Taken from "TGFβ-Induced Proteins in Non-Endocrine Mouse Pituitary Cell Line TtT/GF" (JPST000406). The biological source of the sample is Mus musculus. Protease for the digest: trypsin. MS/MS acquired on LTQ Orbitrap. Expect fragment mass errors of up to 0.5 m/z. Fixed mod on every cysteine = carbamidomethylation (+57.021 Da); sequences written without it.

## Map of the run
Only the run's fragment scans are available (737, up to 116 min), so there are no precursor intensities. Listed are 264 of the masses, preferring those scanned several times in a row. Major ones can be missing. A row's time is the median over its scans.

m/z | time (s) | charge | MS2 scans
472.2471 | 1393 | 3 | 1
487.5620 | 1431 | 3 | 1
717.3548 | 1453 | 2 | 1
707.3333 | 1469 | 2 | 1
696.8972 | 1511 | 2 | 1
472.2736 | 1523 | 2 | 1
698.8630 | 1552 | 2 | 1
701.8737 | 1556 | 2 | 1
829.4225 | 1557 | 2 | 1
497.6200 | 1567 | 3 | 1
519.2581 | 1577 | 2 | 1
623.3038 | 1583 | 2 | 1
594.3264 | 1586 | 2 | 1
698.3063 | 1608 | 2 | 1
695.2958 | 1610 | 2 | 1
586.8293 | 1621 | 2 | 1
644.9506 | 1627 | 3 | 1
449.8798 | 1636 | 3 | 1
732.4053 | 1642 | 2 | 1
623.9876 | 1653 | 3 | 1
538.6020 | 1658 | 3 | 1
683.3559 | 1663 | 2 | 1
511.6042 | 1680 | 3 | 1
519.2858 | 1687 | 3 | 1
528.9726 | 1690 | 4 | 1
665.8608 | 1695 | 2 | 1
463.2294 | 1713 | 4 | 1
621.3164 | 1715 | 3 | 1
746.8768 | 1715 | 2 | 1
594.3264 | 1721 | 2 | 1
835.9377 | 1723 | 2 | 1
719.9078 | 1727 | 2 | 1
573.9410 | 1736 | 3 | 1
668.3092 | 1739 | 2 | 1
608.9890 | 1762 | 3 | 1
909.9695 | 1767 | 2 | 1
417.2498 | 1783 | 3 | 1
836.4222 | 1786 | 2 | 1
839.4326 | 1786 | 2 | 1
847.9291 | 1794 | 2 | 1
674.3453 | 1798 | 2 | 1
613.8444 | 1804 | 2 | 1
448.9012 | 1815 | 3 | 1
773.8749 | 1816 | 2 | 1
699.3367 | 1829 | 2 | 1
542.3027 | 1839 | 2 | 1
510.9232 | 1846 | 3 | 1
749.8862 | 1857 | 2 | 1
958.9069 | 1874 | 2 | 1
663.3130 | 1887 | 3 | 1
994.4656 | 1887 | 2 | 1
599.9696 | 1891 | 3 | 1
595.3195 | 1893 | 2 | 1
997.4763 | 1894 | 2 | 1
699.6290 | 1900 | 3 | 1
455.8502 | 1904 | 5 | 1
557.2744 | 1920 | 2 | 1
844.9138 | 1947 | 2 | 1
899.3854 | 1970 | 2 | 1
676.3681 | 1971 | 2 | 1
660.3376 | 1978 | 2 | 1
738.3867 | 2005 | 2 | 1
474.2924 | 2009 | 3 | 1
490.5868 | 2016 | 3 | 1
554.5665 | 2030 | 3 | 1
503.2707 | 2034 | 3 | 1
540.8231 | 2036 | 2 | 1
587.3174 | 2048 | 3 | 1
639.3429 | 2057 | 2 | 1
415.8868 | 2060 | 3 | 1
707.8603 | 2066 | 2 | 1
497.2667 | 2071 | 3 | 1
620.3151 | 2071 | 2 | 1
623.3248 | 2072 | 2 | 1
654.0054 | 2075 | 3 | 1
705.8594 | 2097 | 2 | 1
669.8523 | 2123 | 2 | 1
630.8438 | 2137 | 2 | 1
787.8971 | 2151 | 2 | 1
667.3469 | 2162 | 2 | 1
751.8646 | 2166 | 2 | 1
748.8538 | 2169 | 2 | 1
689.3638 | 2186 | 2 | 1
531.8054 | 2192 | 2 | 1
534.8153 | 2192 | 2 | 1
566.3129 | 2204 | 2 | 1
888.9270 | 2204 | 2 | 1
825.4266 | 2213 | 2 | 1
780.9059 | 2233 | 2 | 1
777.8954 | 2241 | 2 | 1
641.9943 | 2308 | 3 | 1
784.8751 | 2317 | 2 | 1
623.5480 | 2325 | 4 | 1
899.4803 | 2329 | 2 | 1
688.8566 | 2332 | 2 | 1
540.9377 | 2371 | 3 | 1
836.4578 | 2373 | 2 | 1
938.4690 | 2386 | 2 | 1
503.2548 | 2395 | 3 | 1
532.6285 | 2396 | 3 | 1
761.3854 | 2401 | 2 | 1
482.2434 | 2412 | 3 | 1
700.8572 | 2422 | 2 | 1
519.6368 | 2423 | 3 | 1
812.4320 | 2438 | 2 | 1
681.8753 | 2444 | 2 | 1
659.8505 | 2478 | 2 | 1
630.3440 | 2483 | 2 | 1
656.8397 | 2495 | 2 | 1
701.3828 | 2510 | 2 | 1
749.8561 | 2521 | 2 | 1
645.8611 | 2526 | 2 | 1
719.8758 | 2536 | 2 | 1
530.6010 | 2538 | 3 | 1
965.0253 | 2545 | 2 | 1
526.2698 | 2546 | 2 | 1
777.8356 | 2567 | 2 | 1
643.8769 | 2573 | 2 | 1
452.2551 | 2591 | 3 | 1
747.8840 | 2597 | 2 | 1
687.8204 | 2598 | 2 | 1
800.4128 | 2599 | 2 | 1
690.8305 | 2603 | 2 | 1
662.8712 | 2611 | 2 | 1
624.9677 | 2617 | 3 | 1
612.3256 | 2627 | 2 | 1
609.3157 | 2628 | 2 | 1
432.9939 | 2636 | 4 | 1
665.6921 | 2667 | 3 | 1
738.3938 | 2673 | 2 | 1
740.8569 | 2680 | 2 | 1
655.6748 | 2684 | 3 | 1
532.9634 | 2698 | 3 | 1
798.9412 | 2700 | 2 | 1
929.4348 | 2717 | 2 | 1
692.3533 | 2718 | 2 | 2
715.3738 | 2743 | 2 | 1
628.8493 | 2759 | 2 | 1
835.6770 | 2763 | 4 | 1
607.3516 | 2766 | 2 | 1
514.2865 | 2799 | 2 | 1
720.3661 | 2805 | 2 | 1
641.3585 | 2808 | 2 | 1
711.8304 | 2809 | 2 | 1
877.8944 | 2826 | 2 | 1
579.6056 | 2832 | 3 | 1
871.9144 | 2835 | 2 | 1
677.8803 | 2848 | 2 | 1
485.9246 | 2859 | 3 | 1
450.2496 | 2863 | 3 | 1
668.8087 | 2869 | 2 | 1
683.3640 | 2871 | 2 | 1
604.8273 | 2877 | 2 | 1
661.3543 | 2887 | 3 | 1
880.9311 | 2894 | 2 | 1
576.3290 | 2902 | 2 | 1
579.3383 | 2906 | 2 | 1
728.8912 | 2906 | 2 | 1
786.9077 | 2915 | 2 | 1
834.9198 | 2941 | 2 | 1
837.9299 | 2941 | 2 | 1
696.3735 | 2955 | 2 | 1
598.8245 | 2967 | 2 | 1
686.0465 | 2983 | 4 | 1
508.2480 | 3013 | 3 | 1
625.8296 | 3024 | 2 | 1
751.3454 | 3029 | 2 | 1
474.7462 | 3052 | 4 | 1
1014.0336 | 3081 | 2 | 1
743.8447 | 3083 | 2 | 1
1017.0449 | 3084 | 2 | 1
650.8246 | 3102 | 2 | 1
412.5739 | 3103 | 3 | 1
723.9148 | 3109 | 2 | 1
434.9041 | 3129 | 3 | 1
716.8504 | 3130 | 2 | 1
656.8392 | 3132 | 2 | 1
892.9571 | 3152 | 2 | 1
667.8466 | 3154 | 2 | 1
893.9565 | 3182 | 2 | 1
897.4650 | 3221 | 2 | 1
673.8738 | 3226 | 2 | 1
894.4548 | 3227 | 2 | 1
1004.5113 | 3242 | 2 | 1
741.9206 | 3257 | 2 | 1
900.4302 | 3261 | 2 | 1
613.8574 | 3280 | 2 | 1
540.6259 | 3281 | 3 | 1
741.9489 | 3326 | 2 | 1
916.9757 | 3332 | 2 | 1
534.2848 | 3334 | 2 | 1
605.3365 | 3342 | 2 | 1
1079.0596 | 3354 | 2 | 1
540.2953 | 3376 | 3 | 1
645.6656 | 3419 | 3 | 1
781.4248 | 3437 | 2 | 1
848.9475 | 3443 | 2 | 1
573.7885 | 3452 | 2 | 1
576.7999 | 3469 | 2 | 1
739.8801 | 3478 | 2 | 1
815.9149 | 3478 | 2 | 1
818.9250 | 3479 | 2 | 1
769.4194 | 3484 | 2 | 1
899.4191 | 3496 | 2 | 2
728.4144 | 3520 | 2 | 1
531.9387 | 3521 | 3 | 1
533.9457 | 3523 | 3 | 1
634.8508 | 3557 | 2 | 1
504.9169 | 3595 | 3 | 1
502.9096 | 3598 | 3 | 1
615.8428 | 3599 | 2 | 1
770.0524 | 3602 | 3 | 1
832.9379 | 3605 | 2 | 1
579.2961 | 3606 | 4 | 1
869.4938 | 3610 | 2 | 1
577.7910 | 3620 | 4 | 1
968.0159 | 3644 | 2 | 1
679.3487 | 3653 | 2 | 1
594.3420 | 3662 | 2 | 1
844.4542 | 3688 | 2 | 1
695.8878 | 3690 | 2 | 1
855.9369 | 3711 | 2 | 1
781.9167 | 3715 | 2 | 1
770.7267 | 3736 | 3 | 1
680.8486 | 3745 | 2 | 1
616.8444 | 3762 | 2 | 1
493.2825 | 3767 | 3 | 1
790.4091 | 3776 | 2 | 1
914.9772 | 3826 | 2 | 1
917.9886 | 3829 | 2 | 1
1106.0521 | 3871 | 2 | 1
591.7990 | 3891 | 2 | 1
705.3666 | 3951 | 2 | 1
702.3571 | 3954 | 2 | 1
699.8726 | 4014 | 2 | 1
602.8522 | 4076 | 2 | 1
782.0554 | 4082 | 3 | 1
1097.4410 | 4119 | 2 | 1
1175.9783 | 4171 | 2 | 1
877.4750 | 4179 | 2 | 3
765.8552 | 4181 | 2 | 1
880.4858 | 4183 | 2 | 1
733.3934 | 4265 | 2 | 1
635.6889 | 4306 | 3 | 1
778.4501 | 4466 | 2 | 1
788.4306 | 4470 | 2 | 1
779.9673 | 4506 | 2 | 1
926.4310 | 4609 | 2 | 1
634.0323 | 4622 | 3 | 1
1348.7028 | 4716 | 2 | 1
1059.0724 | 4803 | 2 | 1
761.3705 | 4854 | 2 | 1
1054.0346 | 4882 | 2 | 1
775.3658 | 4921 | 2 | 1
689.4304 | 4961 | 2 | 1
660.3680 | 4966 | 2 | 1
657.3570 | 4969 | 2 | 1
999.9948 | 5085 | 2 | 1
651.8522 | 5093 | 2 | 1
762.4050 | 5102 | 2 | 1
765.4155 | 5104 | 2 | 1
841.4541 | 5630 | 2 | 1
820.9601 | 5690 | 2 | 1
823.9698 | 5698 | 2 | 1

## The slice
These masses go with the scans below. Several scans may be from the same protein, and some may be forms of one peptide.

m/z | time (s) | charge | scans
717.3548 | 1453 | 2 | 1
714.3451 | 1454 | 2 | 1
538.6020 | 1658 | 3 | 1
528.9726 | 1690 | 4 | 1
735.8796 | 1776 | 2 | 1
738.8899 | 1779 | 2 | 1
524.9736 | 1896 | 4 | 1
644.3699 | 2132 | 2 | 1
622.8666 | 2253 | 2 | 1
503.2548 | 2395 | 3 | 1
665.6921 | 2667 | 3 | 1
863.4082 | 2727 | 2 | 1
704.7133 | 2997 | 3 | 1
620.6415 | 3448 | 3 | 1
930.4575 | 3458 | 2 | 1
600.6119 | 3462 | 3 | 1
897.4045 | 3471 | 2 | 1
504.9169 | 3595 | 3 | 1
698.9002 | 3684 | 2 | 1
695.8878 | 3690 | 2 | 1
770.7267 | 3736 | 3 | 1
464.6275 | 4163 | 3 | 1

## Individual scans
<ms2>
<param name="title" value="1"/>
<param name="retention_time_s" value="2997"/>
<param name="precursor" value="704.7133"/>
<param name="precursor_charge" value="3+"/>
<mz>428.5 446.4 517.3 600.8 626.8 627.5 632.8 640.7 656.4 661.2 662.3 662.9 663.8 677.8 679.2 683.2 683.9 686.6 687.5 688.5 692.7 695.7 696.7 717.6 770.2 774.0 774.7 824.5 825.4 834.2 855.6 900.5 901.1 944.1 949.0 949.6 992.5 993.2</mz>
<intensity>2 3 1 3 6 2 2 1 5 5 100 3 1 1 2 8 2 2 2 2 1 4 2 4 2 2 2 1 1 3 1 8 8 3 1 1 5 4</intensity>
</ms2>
Assignments: 446.4 y4, 717.6 y14^2+, 900.5 y18^2+, 944.1 y19^2+ +S, 992.5 y20^2+ +P, 662.3 y20^3+
Peptide: GAPSPGVLGPHASEPQLAPPAR(+6) 0.99

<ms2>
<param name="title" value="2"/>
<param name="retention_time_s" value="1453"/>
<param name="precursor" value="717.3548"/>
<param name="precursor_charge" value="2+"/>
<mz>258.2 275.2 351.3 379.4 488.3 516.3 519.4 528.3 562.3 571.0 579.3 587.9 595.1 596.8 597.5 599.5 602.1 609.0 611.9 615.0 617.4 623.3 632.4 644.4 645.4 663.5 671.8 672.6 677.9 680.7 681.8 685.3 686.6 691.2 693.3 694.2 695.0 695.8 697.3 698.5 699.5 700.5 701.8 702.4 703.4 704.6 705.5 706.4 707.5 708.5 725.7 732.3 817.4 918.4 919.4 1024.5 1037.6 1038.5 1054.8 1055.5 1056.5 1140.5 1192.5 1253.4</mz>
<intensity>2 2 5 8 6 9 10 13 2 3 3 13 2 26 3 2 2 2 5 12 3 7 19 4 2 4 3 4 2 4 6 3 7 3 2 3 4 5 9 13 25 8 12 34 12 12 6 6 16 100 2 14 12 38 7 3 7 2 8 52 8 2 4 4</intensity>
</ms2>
Assignments: 702.4 y5, 817.4 y6 +D, 918.4 y7 +T, 1055.5 y8 +H, 528.3 y8^2+, 1192.5 y9 +H, 596.8 y9^2+, 632.4 y10^2+ +A, 379.4 b4, 516.3 b5 +H, 617.4 b6 +T, 732.3 b7 +D, 1140.5 b10 +CTF, 685.3 y5-NH3, 1037.6 y8-H2O, 519.4 y8-H2O^2+, 587.9 y9-H2O^2+, 351.3 a4, 488.3 a5, 708.5 parent-H2O^2+, 703.4 y5 isotope, 919.4 y7 isotope, 1056.5 y8 isotope
Peptide: AVAHHTDCTFIR(+6) 0.99

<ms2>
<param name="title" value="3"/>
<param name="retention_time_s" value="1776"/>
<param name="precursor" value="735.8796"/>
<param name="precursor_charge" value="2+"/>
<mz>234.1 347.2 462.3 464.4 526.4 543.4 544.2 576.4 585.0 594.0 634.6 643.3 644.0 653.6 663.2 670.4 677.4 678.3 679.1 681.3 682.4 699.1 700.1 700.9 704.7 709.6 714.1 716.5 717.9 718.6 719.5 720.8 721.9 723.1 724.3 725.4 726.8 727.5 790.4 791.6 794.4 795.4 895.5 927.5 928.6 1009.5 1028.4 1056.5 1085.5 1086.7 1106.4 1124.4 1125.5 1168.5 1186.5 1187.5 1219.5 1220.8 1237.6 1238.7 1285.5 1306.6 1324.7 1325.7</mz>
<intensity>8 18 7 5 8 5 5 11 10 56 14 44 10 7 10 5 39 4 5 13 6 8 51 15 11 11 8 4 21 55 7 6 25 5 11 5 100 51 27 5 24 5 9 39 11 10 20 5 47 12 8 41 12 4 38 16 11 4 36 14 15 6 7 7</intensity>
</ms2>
Assignments: 234.1 y2 +SK, 347.2 y3 +I, 462.3 y4 +D, 576.4 y5 +N, 677.4 y6 +T, 790.4 y7 +L, 927.5 y8 +H, 464.4 y8^2+, 1028.4 y9 +T, 1085.5 y10 +G, 543.4 y10^2+, 1186.5 y11 +T, 594.0 y11^2+, 1285.5 y12 +V, 643.3 y12^2+, 544.2 b6, 681.3 b7 +H, 794.4 b8 +L, 895.5 b9 +T, 1009.5 b10 +N, 1124.4 b11 +D, 1237.6 b12 +I, 1324.7 b13 +S, 1168.5 y11-H2O, 585.0 y11-H2O^2+, 663.2 b7-H2O, 1106.4 b11-H2O, 1219.5 b12-H2O, 1306.6 b13-H2O, 726.8 parent-H2O^2+, 678.3 y6 isotope, 682.4 b7 isotope, 791.6 y7 isotope, 795.4 b8 isotope, 928.6 y8 isotope, 1086.7 y10 isotope, 1125.5 b11 isotope, 1187.5 y11 isotope, 1238.7 b12 isotope, 1325.7 b13 isotope
Peptide: GQVTGTHLTNDISK 0.99

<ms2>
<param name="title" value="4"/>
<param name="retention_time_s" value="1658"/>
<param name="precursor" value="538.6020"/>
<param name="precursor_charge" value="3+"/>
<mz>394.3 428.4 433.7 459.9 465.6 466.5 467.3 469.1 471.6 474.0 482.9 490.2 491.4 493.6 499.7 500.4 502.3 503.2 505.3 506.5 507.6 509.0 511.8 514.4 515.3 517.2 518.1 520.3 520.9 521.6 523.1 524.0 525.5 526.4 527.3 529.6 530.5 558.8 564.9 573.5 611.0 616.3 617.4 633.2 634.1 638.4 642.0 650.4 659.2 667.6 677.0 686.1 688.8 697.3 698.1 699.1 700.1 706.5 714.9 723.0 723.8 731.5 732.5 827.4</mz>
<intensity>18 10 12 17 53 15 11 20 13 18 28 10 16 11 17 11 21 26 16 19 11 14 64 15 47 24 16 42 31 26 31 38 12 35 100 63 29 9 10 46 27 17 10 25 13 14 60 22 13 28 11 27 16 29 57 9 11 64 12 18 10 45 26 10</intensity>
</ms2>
Assignments: 650.4 y5, 573.5 y9^2+, 642.0 y10^2+ +H, 706.5 y11^2+ +E, 515.3 y12^3+ +M, 469.1 b4, 616.3 b5 +F, 827.4 b7 +PN, 482.9 b8^2+ +H, 611.0 b10^2+ +QQ, 667.6 b11^2+ +L, 731.5 b12^2+ +Q, 394.3 y3 or y6^2+
Peptide: AMEHFPNHQQLQK(+6) 0.99

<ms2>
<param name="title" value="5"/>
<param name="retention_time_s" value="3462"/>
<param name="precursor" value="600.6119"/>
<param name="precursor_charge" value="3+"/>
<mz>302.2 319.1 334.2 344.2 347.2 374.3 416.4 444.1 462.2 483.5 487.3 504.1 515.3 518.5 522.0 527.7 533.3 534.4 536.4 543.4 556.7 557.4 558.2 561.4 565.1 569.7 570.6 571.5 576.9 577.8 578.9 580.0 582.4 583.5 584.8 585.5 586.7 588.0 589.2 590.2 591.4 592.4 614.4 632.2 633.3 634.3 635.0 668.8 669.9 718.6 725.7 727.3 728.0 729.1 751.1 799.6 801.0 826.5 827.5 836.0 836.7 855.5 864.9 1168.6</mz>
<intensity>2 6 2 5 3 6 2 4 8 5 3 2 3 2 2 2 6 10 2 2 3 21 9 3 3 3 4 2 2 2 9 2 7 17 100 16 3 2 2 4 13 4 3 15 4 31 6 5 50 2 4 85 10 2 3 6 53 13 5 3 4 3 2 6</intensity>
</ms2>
Assignments: 1168.6 y10, 584.8 y10^2+, 634.3 y11^2+ +V, 669.9 y12^2+ +A, 727.3 y13^2+ +D, 801.0 y14^2+ +F, 534.4 y14^3+, 836.7 y15^2+ +A, 864.9 y16^2+ +G, 347.2 b4, 462.2 b5 +D, 533.3 b6 +A, 632.2 b7 +V, 444.1 b5-H2O, 515.3 b6-H2O, 614.4 b7-H2O, 633.3 b7 isotope
Peptide: AGAFDAVPCYHWSAGGK(+6) 0.99

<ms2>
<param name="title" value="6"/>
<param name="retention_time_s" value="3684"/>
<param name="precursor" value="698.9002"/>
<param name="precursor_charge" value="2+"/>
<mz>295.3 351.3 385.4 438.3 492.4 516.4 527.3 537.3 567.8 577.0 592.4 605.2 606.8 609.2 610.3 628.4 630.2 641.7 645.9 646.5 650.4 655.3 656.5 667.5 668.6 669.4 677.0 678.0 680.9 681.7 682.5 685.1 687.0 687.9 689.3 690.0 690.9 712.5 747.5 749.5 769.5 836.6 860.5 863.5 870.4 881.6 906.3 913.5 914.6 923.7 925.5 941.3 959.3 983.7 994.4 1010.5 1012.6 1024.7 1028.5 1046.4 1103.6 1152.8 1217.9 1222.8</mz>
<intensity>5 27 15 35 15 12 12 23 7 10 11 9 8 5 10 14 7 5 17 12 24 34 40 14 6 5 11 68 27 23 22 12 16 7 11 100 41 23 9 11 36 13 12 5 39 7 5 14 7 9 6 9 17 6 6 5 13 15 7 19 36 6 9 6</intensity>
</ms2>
Assignments: 351.3 y3 +GLR(+6), 438.3 y4 +S, 537.3 y5 +V, 650.4 y6 +L, 749.5 y7 +V, 836.6 y8 +S, 923.7 y9 +S, 1024.7 y10 +T, 1152.8 y11 +Q, 577.0 y11^2+, 747.5 b7, 860.5 b8 +L, 959.3 b9 +V, 1046.4 b10 +S, 1103.6 b11 +G, 567.8 y11-H2O^2+, 630.2 b6-H2O, 1028.5 b10-H2O, 690.0 parent-H2O^2+
Peptide: MLQTSSVLVSGLR(+6) 0.99

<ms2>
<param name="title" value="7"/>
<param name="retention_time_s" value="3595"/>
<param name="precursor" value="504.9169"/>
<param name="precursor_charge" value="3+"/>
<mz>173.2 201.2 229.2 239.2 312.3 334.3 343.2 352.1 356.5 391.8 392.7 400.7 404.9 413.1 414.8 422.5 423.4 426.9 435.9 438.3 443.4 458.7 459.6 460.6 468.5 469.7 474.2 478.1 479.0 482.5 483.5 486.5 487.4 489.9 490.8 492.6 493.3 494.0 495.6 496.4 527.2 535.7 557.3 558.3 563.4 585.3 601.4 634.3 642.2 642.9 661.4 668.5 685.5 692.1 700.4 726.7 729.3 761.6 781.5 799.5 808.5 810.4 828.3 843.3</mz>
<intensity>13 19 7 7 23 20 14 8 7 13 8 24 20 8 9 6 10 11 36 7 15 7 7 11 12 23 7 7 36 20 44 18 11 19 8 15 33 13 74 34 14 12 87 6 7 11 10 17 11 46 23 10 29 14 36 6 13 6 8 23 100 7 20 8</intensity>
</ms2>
Assignments: 312.3 y2 +MR(+6), 443.4 y3 +M, 557.3 y4 +N, 685.5 y5 +Q, 642.9 y10^2+, 700.4 y11^2+ +D, 229.2 b2 +LD, 414.8 b7^2+, 479.0 b8^2+ +Q, 601.4 b10^2+ +NM, 356.5 b6-H2O^2+, 201.2 a2, 558.3 y4 isotope
Peptide: LDYHISVQNMMR(+6) 0.99

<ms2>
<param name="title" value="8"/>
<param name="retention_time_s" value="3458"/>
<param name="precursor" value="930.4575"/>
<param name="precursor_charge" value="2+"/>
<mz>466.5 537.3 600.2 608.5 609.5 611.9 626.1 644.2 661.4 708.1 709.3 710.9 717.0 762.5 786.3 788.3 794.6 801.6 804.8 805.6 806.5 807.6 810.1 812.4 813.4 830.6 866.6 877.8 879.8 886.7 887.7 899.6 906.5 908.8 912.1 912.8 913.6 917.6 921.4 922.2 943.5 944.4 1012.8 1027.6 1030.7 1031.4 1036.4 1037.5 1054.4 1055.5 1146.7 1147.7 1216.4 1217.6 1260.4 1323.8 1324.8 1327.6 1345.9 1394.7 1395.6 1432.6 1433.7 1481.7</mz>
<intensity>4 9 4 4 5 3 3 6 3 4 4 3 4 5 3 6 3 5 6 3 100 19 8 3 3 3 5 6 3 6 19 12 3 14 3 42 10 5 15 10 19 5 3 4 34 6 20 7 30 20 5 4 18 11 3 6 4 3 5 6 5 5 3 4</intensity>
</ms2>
Assignments: 466.5 y4, 537.3 y5 +A, 608.5 y6 +A, 709.3 y7 +T, 806.5 y8 +P, 943.5 y9 +H, 1030.7 y10 +S, 1216.4 y11 +W, 1432.6 y13 +SE, 717.0 y13^2+, 810.1 y14^2+ +W, 866.6 y15^2+ +I, 644.2 b6, 830.6 b7 +W, 1054.4 b9 +SH, 1323.8 b12 +PTA, 1394.7 b13 +A, 1481.7 b14 +S, 1327.6 y12-H2O, 812.4 b7-H2O, 899.6 b8-H2O, 1036.4 b9-H2O, 921.4 parent-H2O^2+, 807.6 y8 isotope, 944.4 y9 isotope, 1037.5 b9-H2O isotope, 1055.5 b9 isotope, 1217.6 y11 isotope, 1324.8 b12 isotope, 1395.6 b13 isotope, 1433.7 y13 isotope
Peptide: AGIWSEWSHPTAASTPR(+6) 0.99

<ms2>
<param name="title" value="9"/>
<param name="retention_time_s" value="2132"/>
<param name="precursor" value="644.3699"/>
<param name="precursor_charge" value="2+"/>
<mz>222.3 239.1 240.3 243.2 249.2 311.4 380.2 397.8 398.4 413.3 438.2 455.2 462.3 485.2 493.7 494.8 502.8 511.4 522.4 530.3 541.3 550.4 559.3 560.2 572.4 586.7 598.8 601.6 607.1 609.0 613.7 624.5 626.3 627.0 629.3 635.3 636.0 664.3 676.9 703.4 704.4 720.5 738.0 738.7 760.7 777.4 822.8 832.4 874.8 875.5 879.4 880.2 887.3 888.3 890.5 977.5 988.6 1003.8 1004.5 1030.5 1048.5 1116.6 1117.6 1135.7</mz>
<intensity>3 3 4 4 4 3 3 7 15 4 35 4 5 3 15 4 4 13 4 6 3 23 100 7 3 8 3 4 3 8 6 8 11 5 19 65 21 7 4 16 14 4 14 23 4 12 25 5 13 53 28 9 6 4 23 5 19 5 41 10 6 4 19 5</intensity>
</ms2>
Assignments: 240.3 y2 +SK(+6), 398.4 y4 +SA, 511.4 y5 +L, 624.5 y6 +L, 875.5 y8 +HN, 438.2 y8^2+, 1004.5 y9 +E, 502.8 y9^2+, 1117.6 y10 +I, 559.3 y10^2+, 609.0 y11^2+ +V, 413.3 b4, 664.3 b6 +HN, 777.4 b7 +L, 890.5 b8 +L, 977.5 b9 +S, 1048.5 b10 +A, 1135.7 b11 +S, 380.2 y4-H2O, 720.5 y7-H2O, 493.7 y9-H2O^2+, 522.4 a5, 550.4 b5 or y10-H2O^2+, 635.3 parent-H2O^2+
Peptide: AVIEHNLLSASK(+6) 0.99

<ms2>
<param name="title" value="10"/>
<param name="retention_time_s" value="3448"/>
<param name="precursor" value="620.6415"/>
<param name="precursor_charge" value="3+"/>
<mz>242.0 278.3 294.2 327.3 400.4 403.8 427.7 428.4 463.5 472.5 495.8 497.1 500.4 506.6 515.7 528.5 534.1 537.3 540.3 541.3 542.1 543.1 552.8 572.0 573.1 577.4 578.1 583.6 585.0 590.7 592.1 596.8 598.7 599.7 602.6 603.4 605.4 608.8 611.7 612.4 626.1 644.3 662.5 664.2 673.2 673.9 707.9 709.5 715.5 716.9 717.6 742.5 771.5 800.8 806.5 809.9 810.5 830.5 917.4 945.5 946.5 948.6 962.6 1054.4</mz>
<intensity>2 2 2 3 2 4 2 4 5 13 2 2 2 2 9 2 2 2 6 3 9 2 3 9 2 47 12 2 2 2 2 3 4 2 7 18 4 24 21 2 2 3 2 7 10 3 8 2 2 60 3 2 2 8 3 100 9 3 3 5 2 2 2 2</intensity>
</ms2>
The same neutral mass as scan 8, in a different charge state and at about the same time. Shared peaks include scan 8's y6, y13^2+ and y14^2+.
Assignments: 608.8 y6, 472.5 y9^2+ +HPT, 716.9 y13^2+, 809.9 y14^2+ +W, 428.4 b4, 515.7 b5 +S
Peptide: AGIWSEWSHPTAASTPR(+6) 0.99

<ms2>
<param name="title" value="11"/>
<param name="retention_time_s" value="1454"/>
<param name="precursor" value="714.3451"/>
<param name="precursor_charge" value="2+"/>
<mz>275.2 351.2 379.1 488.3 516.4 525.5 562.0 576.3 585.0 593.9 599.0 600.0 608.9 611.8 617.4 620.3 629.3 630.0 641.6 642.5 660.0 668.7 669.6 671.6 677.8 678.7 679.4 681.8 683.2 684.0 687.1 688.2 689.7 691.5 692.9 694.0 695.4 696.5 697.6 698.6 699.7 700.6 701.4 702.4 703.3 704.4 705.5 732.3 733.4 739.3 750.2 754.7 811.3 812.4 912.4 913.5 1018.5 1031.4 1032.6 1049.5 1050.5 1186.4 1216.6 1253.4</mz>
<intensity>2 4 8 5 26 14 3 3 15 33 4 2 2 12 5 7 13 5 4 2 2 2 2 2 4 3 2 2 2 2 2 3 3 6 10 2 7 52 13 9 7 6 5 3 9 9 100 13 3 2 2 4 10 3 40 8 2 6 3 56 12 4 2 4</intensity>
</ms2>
Relative to scan 2, this peptide measures about 6.02 Da lighter. Recurring here: that scan's b4, b6 and b7. Shifted by that mass, divided by the ion's charge: scan 2's y5 to 696.5, y6 to 811.3, y7 to 912.4, y8 to 1049.5, y8^2+ to 525.5.
Assignments: 696.5 y5, 811.3 y6 +D, 912.4 y7 +T, 1049.5 y8 +H, 525.5 y8^2+, 593.9 y9^2+ +H, 629.3 y10^2+ +A, 379.1 b4, 617.4 b6 +HT, 732.3 b7 +D, 1031.4 y8-H2O, 585.0 y9-H2O^2+, 351.2 a4, 488.3 a5, 516.4 b5 or y8-H2O^2+, 705.5 parent-H2O^2+, 697.6 y5 isotope, 733.4 b7 isotope, 812.4 y6 isotope, 913.5 y7 isotope, 1050.5 y8 isotope
Peptide: AVAHHTDCTFIR 0.99

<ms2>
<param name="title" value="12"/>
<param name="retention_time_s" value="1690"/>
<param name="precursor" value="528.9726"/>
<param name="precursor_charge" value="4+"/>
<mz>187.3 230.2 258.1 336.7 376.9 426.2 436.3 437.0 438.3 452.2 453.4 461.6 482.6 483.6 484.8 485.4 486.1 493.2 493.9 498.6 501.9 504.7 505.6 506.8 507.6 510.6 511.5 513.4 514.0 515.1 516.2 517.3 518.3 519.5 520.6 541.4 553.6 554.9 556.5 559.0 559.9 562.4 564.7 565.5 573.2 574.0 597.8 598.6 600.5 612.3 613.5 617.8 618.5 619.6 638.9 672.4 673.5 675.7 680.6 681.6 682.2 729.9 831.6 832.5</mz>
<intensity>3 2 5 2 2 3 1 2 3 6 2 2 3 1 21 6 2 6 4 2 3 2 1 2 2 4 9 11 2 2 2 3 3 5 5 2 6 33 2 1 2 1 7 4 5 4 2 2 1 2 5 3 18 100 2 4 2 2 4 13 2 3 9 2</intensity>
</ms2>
Assignments: 438.3 y3 +PCR(+6), 672.4 y5 +PH, 484.8 y8^2+ +PAQ, 831.6 y13^2+, 554.9 y13^3+, 619.6 y15^3+ +GH, 681.6 y16^3+ +W, 258.1 b2 +AW, 452.2 b4 +GH, 493.2 b8^2+, 573.2 b9^2+ +C, 453.4 b4 isotope, 673.5 y5 isotope
Peptide: AWGHPCEM(ox)CPAQPHPCR(+6) 0.85; AWGHP(ox)CEMCPAQPHPCR(+6) 0.15
Positional isomers that this scan does not fully resolve.

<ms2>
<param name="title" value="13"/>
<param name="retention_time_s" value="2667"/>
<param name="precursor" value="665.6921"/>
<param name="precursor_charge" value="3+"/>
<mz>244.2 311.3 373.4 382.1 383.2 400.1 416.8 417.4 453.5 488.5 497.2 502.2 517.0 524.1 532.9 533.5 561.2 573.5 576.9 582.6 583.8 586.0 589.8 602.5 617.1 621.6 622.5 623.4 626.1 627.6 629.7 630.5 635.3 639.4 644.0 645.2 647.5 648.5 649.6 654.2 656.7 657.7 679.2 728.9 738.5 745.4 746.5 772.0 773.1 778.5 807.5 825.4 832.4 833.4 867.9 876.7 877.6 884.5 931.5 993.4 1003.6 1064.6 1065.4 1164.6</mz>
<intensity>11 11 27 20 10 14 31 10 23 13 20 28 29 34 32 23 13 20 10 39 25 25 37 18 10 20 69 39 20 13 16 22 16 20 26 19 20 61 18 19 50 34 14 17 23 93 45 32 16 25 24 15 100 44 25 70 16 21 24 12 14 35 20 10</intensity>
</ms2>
Assignments: 244.2 y2 +PK, 648.5 y6, 745.4 y7 +P, 373.4 y7^2+, 832.4 y8 +S, 416.8 y8^2+, 931.5 y9 +V, 502.2 y10^2+ +A, 586.0 y12^2+ +PA, 629.7 y13^2+ +S, 679.2 y14^2+ +V, 728.9 y15^2+ +V, 772.0 y16^2+ +S, 589.8 y18^3+ +SH, 627.6 y19^3+ +I, 639.4 b6, 738.5 b7 +V, 825.4 b8 +S, 993.4 b10 +PA, 497.2 b10^2+, 1064.6 b11 +A, 532.9 b11^2+, 582.6 b12^2+ +V, 626.1 b13^2+ +S, 778.5 b16^2+ +PAH, 876.7 b18^2+ +PV, 573.5 b12-H2O^2+, 617.1 b13-H2O^2+ or b19^3+, 649.6 y6 isotope, 746.5 y7 isotope, 833.4 y8 isotope, 1065.4 b11 isotope
Peptide: DISHSVVSPAAVSPAHPVPK 0.99

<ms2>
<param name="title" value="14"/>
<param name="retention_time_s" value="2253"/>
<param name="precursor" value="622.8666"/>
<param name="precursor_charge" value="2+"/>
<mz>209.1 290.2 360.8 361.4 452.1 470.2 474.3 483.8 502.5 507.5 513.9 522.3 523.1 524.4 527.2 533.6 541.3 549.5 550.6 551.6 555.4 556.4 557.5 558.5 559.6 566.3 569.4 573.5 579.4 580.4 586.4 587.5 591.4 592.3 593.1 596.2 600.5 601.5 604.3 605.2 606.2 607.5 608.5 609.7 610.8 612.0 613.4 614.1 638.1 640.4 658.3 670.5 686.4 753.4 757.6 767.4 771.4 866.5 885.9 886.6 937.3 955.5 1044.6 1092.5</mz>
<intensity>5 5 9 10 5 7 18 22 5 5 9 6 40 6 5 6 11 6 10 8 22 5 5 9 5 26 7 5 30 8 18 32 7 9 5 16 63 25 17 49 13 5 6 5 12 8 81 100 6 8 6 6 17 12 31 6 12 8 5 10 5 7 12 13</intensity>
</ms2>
Assignments: 290.2 y2 +HK(+6), 361.4 y3 +A, 474.3 y4 +I, 587.5 y5 +L, 686.4 y6 +V, 757.6 y7 +A, 886.6 y8 +E, 1044.6 y10 +GT, 523.1 y10^2+, 566.3 y11^2+ +S, 658.3 b7, 771.4 b8 +L, 955.5 b10 +IA, 1092.5 b11 +H, 569.4 y5-H2O, 513.9 y10-H2O^2+, 470.2 b5-H2O, 541.3 b6-H2O, 640.4 b7-H2O, 753.4 b8-H2O, 866.5 b9-H2O, 614.1 parent-H2O^2+
Peptide: LSGTEAVLIAHK(+6) 0.99

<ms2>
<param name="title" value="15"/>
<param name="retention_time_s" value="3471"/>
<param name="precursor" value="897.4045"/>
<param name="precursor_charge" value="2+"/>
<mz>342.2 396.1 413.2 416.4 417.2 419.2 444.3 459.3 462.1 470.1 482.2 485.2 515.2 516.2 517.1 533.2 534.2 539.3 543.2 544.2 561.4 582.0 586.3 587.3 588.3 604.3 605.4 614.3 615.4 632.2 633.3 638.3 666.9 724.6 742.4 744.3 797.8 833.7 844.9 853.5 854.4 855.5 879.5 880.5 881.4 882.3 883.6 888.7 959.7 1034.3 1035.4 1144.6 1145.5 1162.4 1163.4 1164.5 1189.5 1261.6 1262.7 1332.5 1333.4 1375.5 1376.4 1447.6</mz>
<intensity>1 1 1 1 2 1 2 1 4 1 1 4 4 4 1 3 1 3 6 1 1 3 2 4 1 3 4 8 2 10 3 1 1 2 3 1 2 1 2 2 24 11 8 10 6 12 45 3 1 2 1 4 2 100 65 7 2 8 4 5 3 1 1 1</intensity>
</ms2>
Compared with scan 5, the neutral mass is about 6.02 Da lighter. Recurring here: that scan's b5, b6 and b7. Shifted by that mass: scan 5's y10 to 1162.4.
Assignments: 419.2 y5, 605.4 y6 +W, 742.4 y7 +H, 1162.4 y10 +PCY, 1261.6 y11 +V, 1332.5 y12 +A, 462.1 b5, 533.2 b6 +A, 632.2 b7 +V, 1189.5 b11, 587.3 y6-H2O, 1144.6 y10-H2O, 515.2 b6-H2O, 614.3 b7-H2O, 604.3 a7, 534.2 b6 isotope, 615.4 b7-H2O isotope, 633.3 b7 isotope, 1163.4 y10 isotope, 1262.7 y11 isotope, 1333.4 y12 isotope
Peptide: AGAFDAVPCYHWSAGGK 0.99

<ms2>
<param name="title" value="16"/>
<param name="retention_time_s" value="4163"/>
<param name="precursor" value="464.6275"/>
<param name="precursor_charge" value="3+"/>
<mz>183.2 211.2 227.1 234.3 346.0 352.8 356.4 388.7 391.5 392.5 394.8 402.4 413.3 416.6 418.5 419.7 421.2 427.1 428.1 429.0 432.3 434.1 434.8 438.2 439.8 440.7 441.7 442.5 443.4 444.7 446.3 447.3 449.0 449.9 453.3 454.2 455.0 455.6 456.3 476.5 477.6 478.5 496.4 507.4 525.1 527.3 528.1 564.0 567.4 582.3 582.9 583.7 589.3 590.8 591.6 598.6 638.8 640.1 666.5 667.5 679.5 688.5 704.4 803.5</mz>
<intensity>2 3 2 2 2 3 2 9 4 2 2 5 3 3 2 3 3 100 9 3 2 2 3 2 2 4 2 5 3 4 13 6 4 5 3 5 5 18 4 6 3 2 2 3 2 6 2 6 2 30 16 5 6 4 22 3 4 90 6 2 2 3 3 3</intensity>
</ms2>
Assignments: 666.5 y5, 640.1 y11^2+, 427.1 y11^3+, 667.5 y5 isotope
Peptide: ILGLLDTHLK(+6)TR(+6) 0.65

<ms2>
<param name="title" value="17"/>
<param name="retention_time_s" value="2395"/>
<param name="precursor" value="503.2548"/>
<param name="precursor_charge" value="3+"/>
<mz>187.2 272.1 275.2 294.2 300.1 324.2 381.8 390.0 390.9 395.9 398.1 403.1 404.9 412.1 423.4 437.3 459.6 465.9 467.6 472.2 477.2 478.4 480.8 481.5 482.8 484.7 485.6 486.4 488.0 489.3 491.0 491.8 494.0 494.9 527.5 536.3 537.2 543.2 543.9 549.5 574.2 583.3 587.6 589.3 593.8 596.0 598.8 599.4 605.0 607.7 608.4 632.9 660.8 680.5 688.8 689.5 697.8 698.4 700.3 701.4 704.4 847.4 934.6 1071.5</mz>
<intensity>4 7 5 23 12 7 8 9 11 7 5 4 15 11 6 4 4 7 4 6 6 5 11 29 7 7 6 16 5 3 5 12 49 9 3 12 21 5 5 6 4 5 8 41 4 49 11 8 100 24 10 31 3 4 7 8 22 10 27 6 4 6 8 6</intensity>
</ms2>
Assignments: 294.2 y2 +LR(+6), 423.4 y3 +E, 537.2 y4 +N, 700.3 y5 +Y, 847.4 y6 +F, 934.6 y7 +S, 1071.5 y8 +H, 536.3 y8^2+, 605.0 y9^2+ +H, 697.8 y10^2+ +W, 300.1 b2 +IW, 437.3 b3 +H, 574.2 b4 +H, 404.9 b6^2+ +SF, 486.4 b7^2+ +Y, 543.2 b8^2+ +N, 607.7 b9^2+ +E, 596.0 y9-H2O^2+, 598.8 b9-H2O^2+, 272.1 a2, 701.4 y5 isotope
Peptide: IWHHSFYNELR(+6) 0.99

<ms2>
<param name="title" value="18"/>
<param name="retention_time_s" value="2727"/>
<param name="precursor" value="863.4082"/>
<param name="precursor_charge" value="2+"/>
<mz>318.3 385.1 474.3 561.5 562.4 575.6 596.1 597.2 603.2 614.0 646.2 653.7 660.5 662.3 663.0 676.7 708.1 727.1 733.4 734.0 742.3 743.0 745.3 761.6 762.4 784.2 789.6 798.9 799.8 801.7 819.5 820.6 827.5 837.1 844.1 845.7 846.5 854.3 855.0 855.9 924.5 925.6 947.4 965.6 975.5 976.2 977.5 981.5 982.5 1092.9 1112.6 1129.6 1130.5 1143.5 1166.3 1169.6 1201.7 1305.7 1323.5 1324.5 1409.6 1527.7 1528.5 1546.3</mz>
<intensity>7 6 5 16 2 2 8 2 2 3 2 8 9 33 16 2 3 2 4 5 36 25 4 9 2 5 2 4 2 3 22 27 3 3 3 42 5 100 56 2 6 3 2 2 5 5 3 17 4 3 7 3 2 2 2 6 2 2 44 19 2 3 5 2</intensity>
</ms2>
Assignments: 318.3 y2 +HR(+6), 474.3 y4 +GV, 561.5 y5 +S, 660.5 y6 +V, 761.6 y7 +T, 924.5 y8 +Y, 981.5 y9 +G, 1112.6 y10 +M, 1169.6 y11 +G, 1323.5 y13 +PG, 662.3 y13^2+, 742.3 y14^2+ +C, 798.9 y15^2+ +I, 745.3 b7, 965.6 b9 +GY, 1305.7 y13-H2O, 385.1 b3-H2O, 784.2 b8-H2O, 947.4 b9-H2O, 1527.7 b15-H2O, 854.3 parent-H2O^2+, 562.4 y5 isotope, 762.4 y7 isotope, 925.6 y8 isotope, 982.5 y9 isotope, 1324.5 y13 isotope
Peptide: EICPGGMGYTVSGVHR(+6) 0.99

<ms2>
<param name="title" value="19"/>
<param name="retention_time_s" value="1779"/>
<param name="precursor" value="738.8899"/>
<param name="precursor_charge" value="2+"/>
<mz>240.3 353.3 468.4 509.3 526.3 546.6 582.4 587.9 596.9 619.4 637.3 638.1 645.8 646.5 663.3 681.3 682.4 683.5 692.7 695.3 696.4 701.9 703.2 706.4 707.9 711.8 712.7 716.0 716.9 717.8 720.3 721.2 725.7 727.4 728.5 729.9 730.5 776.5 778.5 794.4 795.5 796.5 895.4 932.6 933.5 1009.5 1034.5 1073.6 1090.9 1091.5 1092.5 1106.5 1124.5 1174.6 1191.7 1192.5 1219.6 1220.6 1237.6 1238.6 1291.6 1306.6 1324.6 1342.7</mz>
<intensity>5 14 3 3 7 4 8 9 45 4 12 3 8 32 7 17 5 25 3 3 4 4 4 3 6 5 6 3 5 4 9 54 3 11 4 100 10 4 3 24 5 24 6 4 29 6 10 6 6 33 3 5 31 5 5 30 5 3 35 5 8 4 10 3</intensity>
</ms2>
Against scan 3, the neutral mass is about 6.02 Da heavier. Recurring here: scan 3's b7, b8, b9, b10, b11, b12 and b13. Shifted by that mass: that scan's y2 to 240.3, y3 to 353.3, y5 to 582.4, y6 to 683.5, y7 to 796.5.
Assignments: 240.3 y2 +SK(+6), 353.3 y3 +I, 582.4 y5 +ND, 683.5 y6 +T, 796.5 y7 +L, 933.5 y8 +H, 1034.5 y9 +T, 1091.5 y10 +G, 1192.5 y11 +T, 596.9 y11^2+, 1291.6 y12 +V, 646.5 y12^2+, 681.3 b7, 794.4 b8 +L, 895.4 b9 +T, 1009.5 b10 +N, 1124.5 b11 +D, 1237.6 b12 +I, 1324.6 b13 +S, 778.5 y7-H2O, 1073.6 y10-H2O, 1174.6 y11-H2O, 587.9 y11-H2O^2+, 637.3 y12-H2O^2+, 526.3 b6-H2O, 663.3 b7-H2O, 776.5 b8-H2O, 1106.5 b11-H2O, 1219.6 b12-H2O, 1306.6 b13-H2O, 729.9 parent-H2O^2+, 682.4 b7 isotope, 795.5 b8 isotope, 1092.5 y10 isotope, 1238.6 b12 isotope
Peptide: GQVTGTHLTNDISK(+6) 0.99

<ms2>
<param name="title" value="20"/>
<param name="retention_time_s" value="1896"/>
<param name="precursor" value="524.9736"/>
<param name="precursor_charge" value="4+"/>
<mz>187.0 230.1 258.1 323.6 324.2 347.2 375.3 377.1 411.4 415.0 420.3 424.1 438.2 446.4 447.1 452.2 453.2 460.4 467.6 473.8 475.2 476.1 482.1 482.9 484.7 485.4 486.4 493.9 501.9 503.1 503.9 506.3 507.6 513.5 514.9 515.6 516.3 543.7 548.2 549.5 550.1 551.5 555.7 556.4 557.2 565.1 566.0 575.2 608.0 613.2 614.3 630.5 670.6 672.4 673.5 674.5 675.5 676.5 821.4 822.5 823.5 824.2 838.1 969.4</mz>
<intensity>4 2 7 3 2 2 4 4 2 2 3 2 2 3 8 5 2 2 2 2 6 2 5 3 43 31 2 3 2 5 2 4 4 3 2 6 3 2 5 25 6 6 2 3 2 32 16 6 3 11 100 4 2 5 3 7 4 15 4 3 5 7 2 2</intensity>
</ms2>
Compared with scan 12, the neutral mass is about 16.00 Da lighter. The peaks in common include scan 12's b2, b4, y3, y5 and y8^2+. Shifted by that mass, divided by the ion's charge: scan 12's b8^2+ to 485.4, y13^2+ to 823.5.
Assignments: 438.2 y3 +PCR(+6), 575.2 y4 +H, 672.4 y5 +P, 484.7 y8^2+ +PAQ, 823.5 y13^2+, 258.1 b2 +AW, 452.2 b4 +GH, 969.4 b8, 485.4 b8^2+, 230.1 a2, 549.5 y13^3+ or b5, 565.1 b9^2+ or y9^2+, 673.5 y5 isotope
Peptide: AWGHPCEMCPAQPHPCR(+6) 0.99

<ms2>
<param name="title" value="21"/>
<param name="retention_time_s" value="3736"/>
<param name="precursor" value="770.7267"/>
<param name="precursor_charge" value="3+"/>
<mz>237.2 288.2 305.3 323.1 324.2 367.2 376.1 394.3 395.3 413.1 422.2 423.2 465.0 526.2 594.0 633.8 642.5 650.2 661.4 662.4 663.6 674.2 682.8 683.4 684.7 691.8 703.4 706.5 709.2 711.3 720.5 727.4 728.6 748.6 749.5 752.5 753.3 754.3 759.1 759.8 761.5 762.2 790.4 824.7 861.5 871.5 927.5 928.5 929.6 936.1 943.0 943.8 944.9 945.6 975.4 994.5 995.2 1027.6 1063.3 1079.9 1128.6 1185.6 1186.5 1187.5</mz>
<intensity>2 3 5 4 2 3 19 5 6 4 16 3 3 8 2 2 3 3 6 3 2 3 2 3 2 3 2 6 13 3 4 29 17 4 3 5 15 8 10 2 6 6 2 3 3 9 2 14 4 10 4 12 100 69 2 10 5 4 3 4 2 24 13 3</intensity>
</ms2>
Assignments: 661.4 y7, 871.5 y9 +PL, 928.5 y10 +G, 1027.6 y11 +V, 1128.6 y12 +T, 824.7 y16^2+, 944.9 y19^2+ +PGS, 994.5 y20^2+ +V, 1063.3 y21^2+ +H, 709.2 y21^3+, 323.1 b3 +GQH, 422.2 b4 +V, 642.5 b12^2+, 691.8 b13^2+ +V, 936.1 y19-H2O^2+, 305.3 b3-H2O, 423.2 b4 isotope, 662.4 y7 isotope, 929.6 y10 isotope
Peptide: GQHVPGSPFQFTVGPLGEGGAHK(+6) 0.99

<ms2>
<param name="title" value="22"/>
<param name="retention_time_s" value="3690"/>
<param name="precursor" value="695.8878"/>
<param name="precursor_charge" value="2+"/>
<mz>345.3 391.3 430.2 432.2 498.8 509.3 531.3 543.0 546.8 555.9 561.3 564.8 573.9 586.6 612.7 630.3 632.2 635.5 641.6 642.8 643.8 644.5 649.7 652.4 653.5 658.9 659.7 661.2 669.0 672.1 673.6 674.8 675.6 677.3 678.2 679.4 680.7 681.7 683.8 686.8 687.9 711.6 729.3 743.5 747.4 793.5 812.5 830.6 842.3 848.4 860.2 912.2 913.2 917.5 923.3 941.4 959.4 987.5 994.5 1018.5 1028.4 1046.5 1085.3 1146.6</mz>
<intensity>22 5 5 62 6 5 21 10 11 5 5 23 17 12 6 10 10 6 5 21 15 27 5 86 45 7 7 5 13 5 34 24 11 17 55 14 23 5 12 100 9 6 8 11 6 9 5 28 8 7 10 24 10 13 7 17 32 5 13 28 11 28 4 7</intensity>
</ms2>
Relative to scan 6, the neutral mass is about 6.02 Da lighter. Recurring here: that scan's b7, b9 and b10. Moved by the same mass: that scan's y3 to 345.3, y4 to 432.2, y5 to 531.3, y7 to 743.5, y8 to 830.6.
Assignments: 345.3 y3 +GLR, 432.2 y4 +S, 531.3 y5 +V, 743.5 y7 +VL, 830.6 y8 +S, 917.5 y9 +S, 1018.5 y10 +T, 1146.6 y11 +Q, 573.9 y11^2+, 561.3 b5, 747.4 b7 +SV, 959.4 b9 +LV, 1046.5 b10 +S, 812.5 y8-H2O, 729.3 b7-H2O, 941.4 b9-H2O, 630.3 y12^2+ or b6-H2O, 686.8 parent-H2O^2+
Peptide: MLQTSSVLVSGLR 0.99

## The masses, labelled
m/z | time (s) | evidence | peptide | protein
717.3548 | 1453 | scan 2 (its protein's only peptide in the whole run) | AVAHHTDCTFIR(+6) | Psmc5 (rests on one peptide)
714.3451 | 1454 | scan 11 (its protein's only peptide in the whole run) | AVAHHTDCTFIR | Psmc5 (rests on one peptide)
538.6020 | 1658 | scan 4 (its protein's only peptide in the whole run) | AMEHFPNHQQLQK(+6) | Zyg11b (rests on one peptide)
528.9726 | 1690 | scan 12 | AWGHPCEM(ox)CPAQPHPCR(+6) (site uncertain) | Fbn1
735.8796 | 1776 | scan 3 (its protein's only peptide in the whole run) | GQVTGTHLTNDISK | Nsdhl (rests on one peptide)
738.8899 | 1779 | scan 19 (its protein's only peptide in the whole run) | GQVTGTHLTNDISK(+6) | Nsdhl (rests on one peptide)
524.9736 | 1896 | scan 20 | AWGHPCEMCPAQPHPCR(+6) | Fbn1
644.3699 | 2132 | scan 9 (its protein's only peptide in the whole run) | AVIEHNLLSASK(+6) | Cops4 (rests on one peptide)
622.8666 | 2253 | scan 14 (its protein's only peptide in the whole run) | LSGTEAVLIAHK(+6) | Kntc1 (rests on one peptide)
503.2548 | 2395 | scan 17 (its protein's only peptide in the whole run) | IWHHSFYNELR(+6) | Acta2 (or a close relative) (rests on one peptide)
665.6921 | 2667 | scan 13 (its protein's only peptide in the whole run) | DISHSVVSPAAVSPAHPVPK | Metap1d (rests on one peptide)
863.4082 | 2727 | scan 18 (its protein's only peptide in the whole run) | EICPGGMGYTVSGVHR(+6) | Ltbp1 (rests on one peptide)
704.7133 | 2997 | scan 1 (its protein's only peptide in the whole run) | GAPSPGVLGPHASEPQLAPPAR(+6) | Pak4 (rests on one peptide)
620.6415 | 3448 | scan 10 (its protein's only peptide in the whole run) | AGIWSEWSHPTAASTPR(+6) | Crlf1 (rests on one peptide)
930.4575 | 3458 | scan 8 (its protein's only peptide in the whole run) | AGIWSEWSHPTAASTPR(+6) | Crlf1 (rests on one peptide)
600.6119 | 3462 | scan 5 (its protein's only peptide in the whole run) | AGAFDAVPCYHWSAGGK(+6) | Mthfd1l (rests on one peptide)
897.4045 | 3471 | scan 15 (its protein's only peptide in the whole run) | AGAFDAVPCYHWSAGGK | Mthfd1l (rests on one peptide)
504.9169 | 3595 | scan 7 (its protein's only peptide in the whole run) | LDYHISVQNMMR(+6) | Atp5pb (rests on one peptide)
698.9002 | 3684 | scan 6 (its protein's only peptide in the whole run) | MLQTSSVLVSGLR(+6) | Uba1 (rests on one peptide)
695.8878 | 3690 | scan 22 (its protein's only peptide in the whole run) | MLQTSSVLVSGLR | Uba1 (rests on one peptide)
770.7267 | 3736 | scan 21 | GQHVPGSPFQFTVGPLGEGGAHK(+6) | Flna (or a close relative)
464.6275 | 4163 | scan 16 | ILGLLDTHLK(+6)TR(+6) (uncertain) | Eef1g, if the peptide is right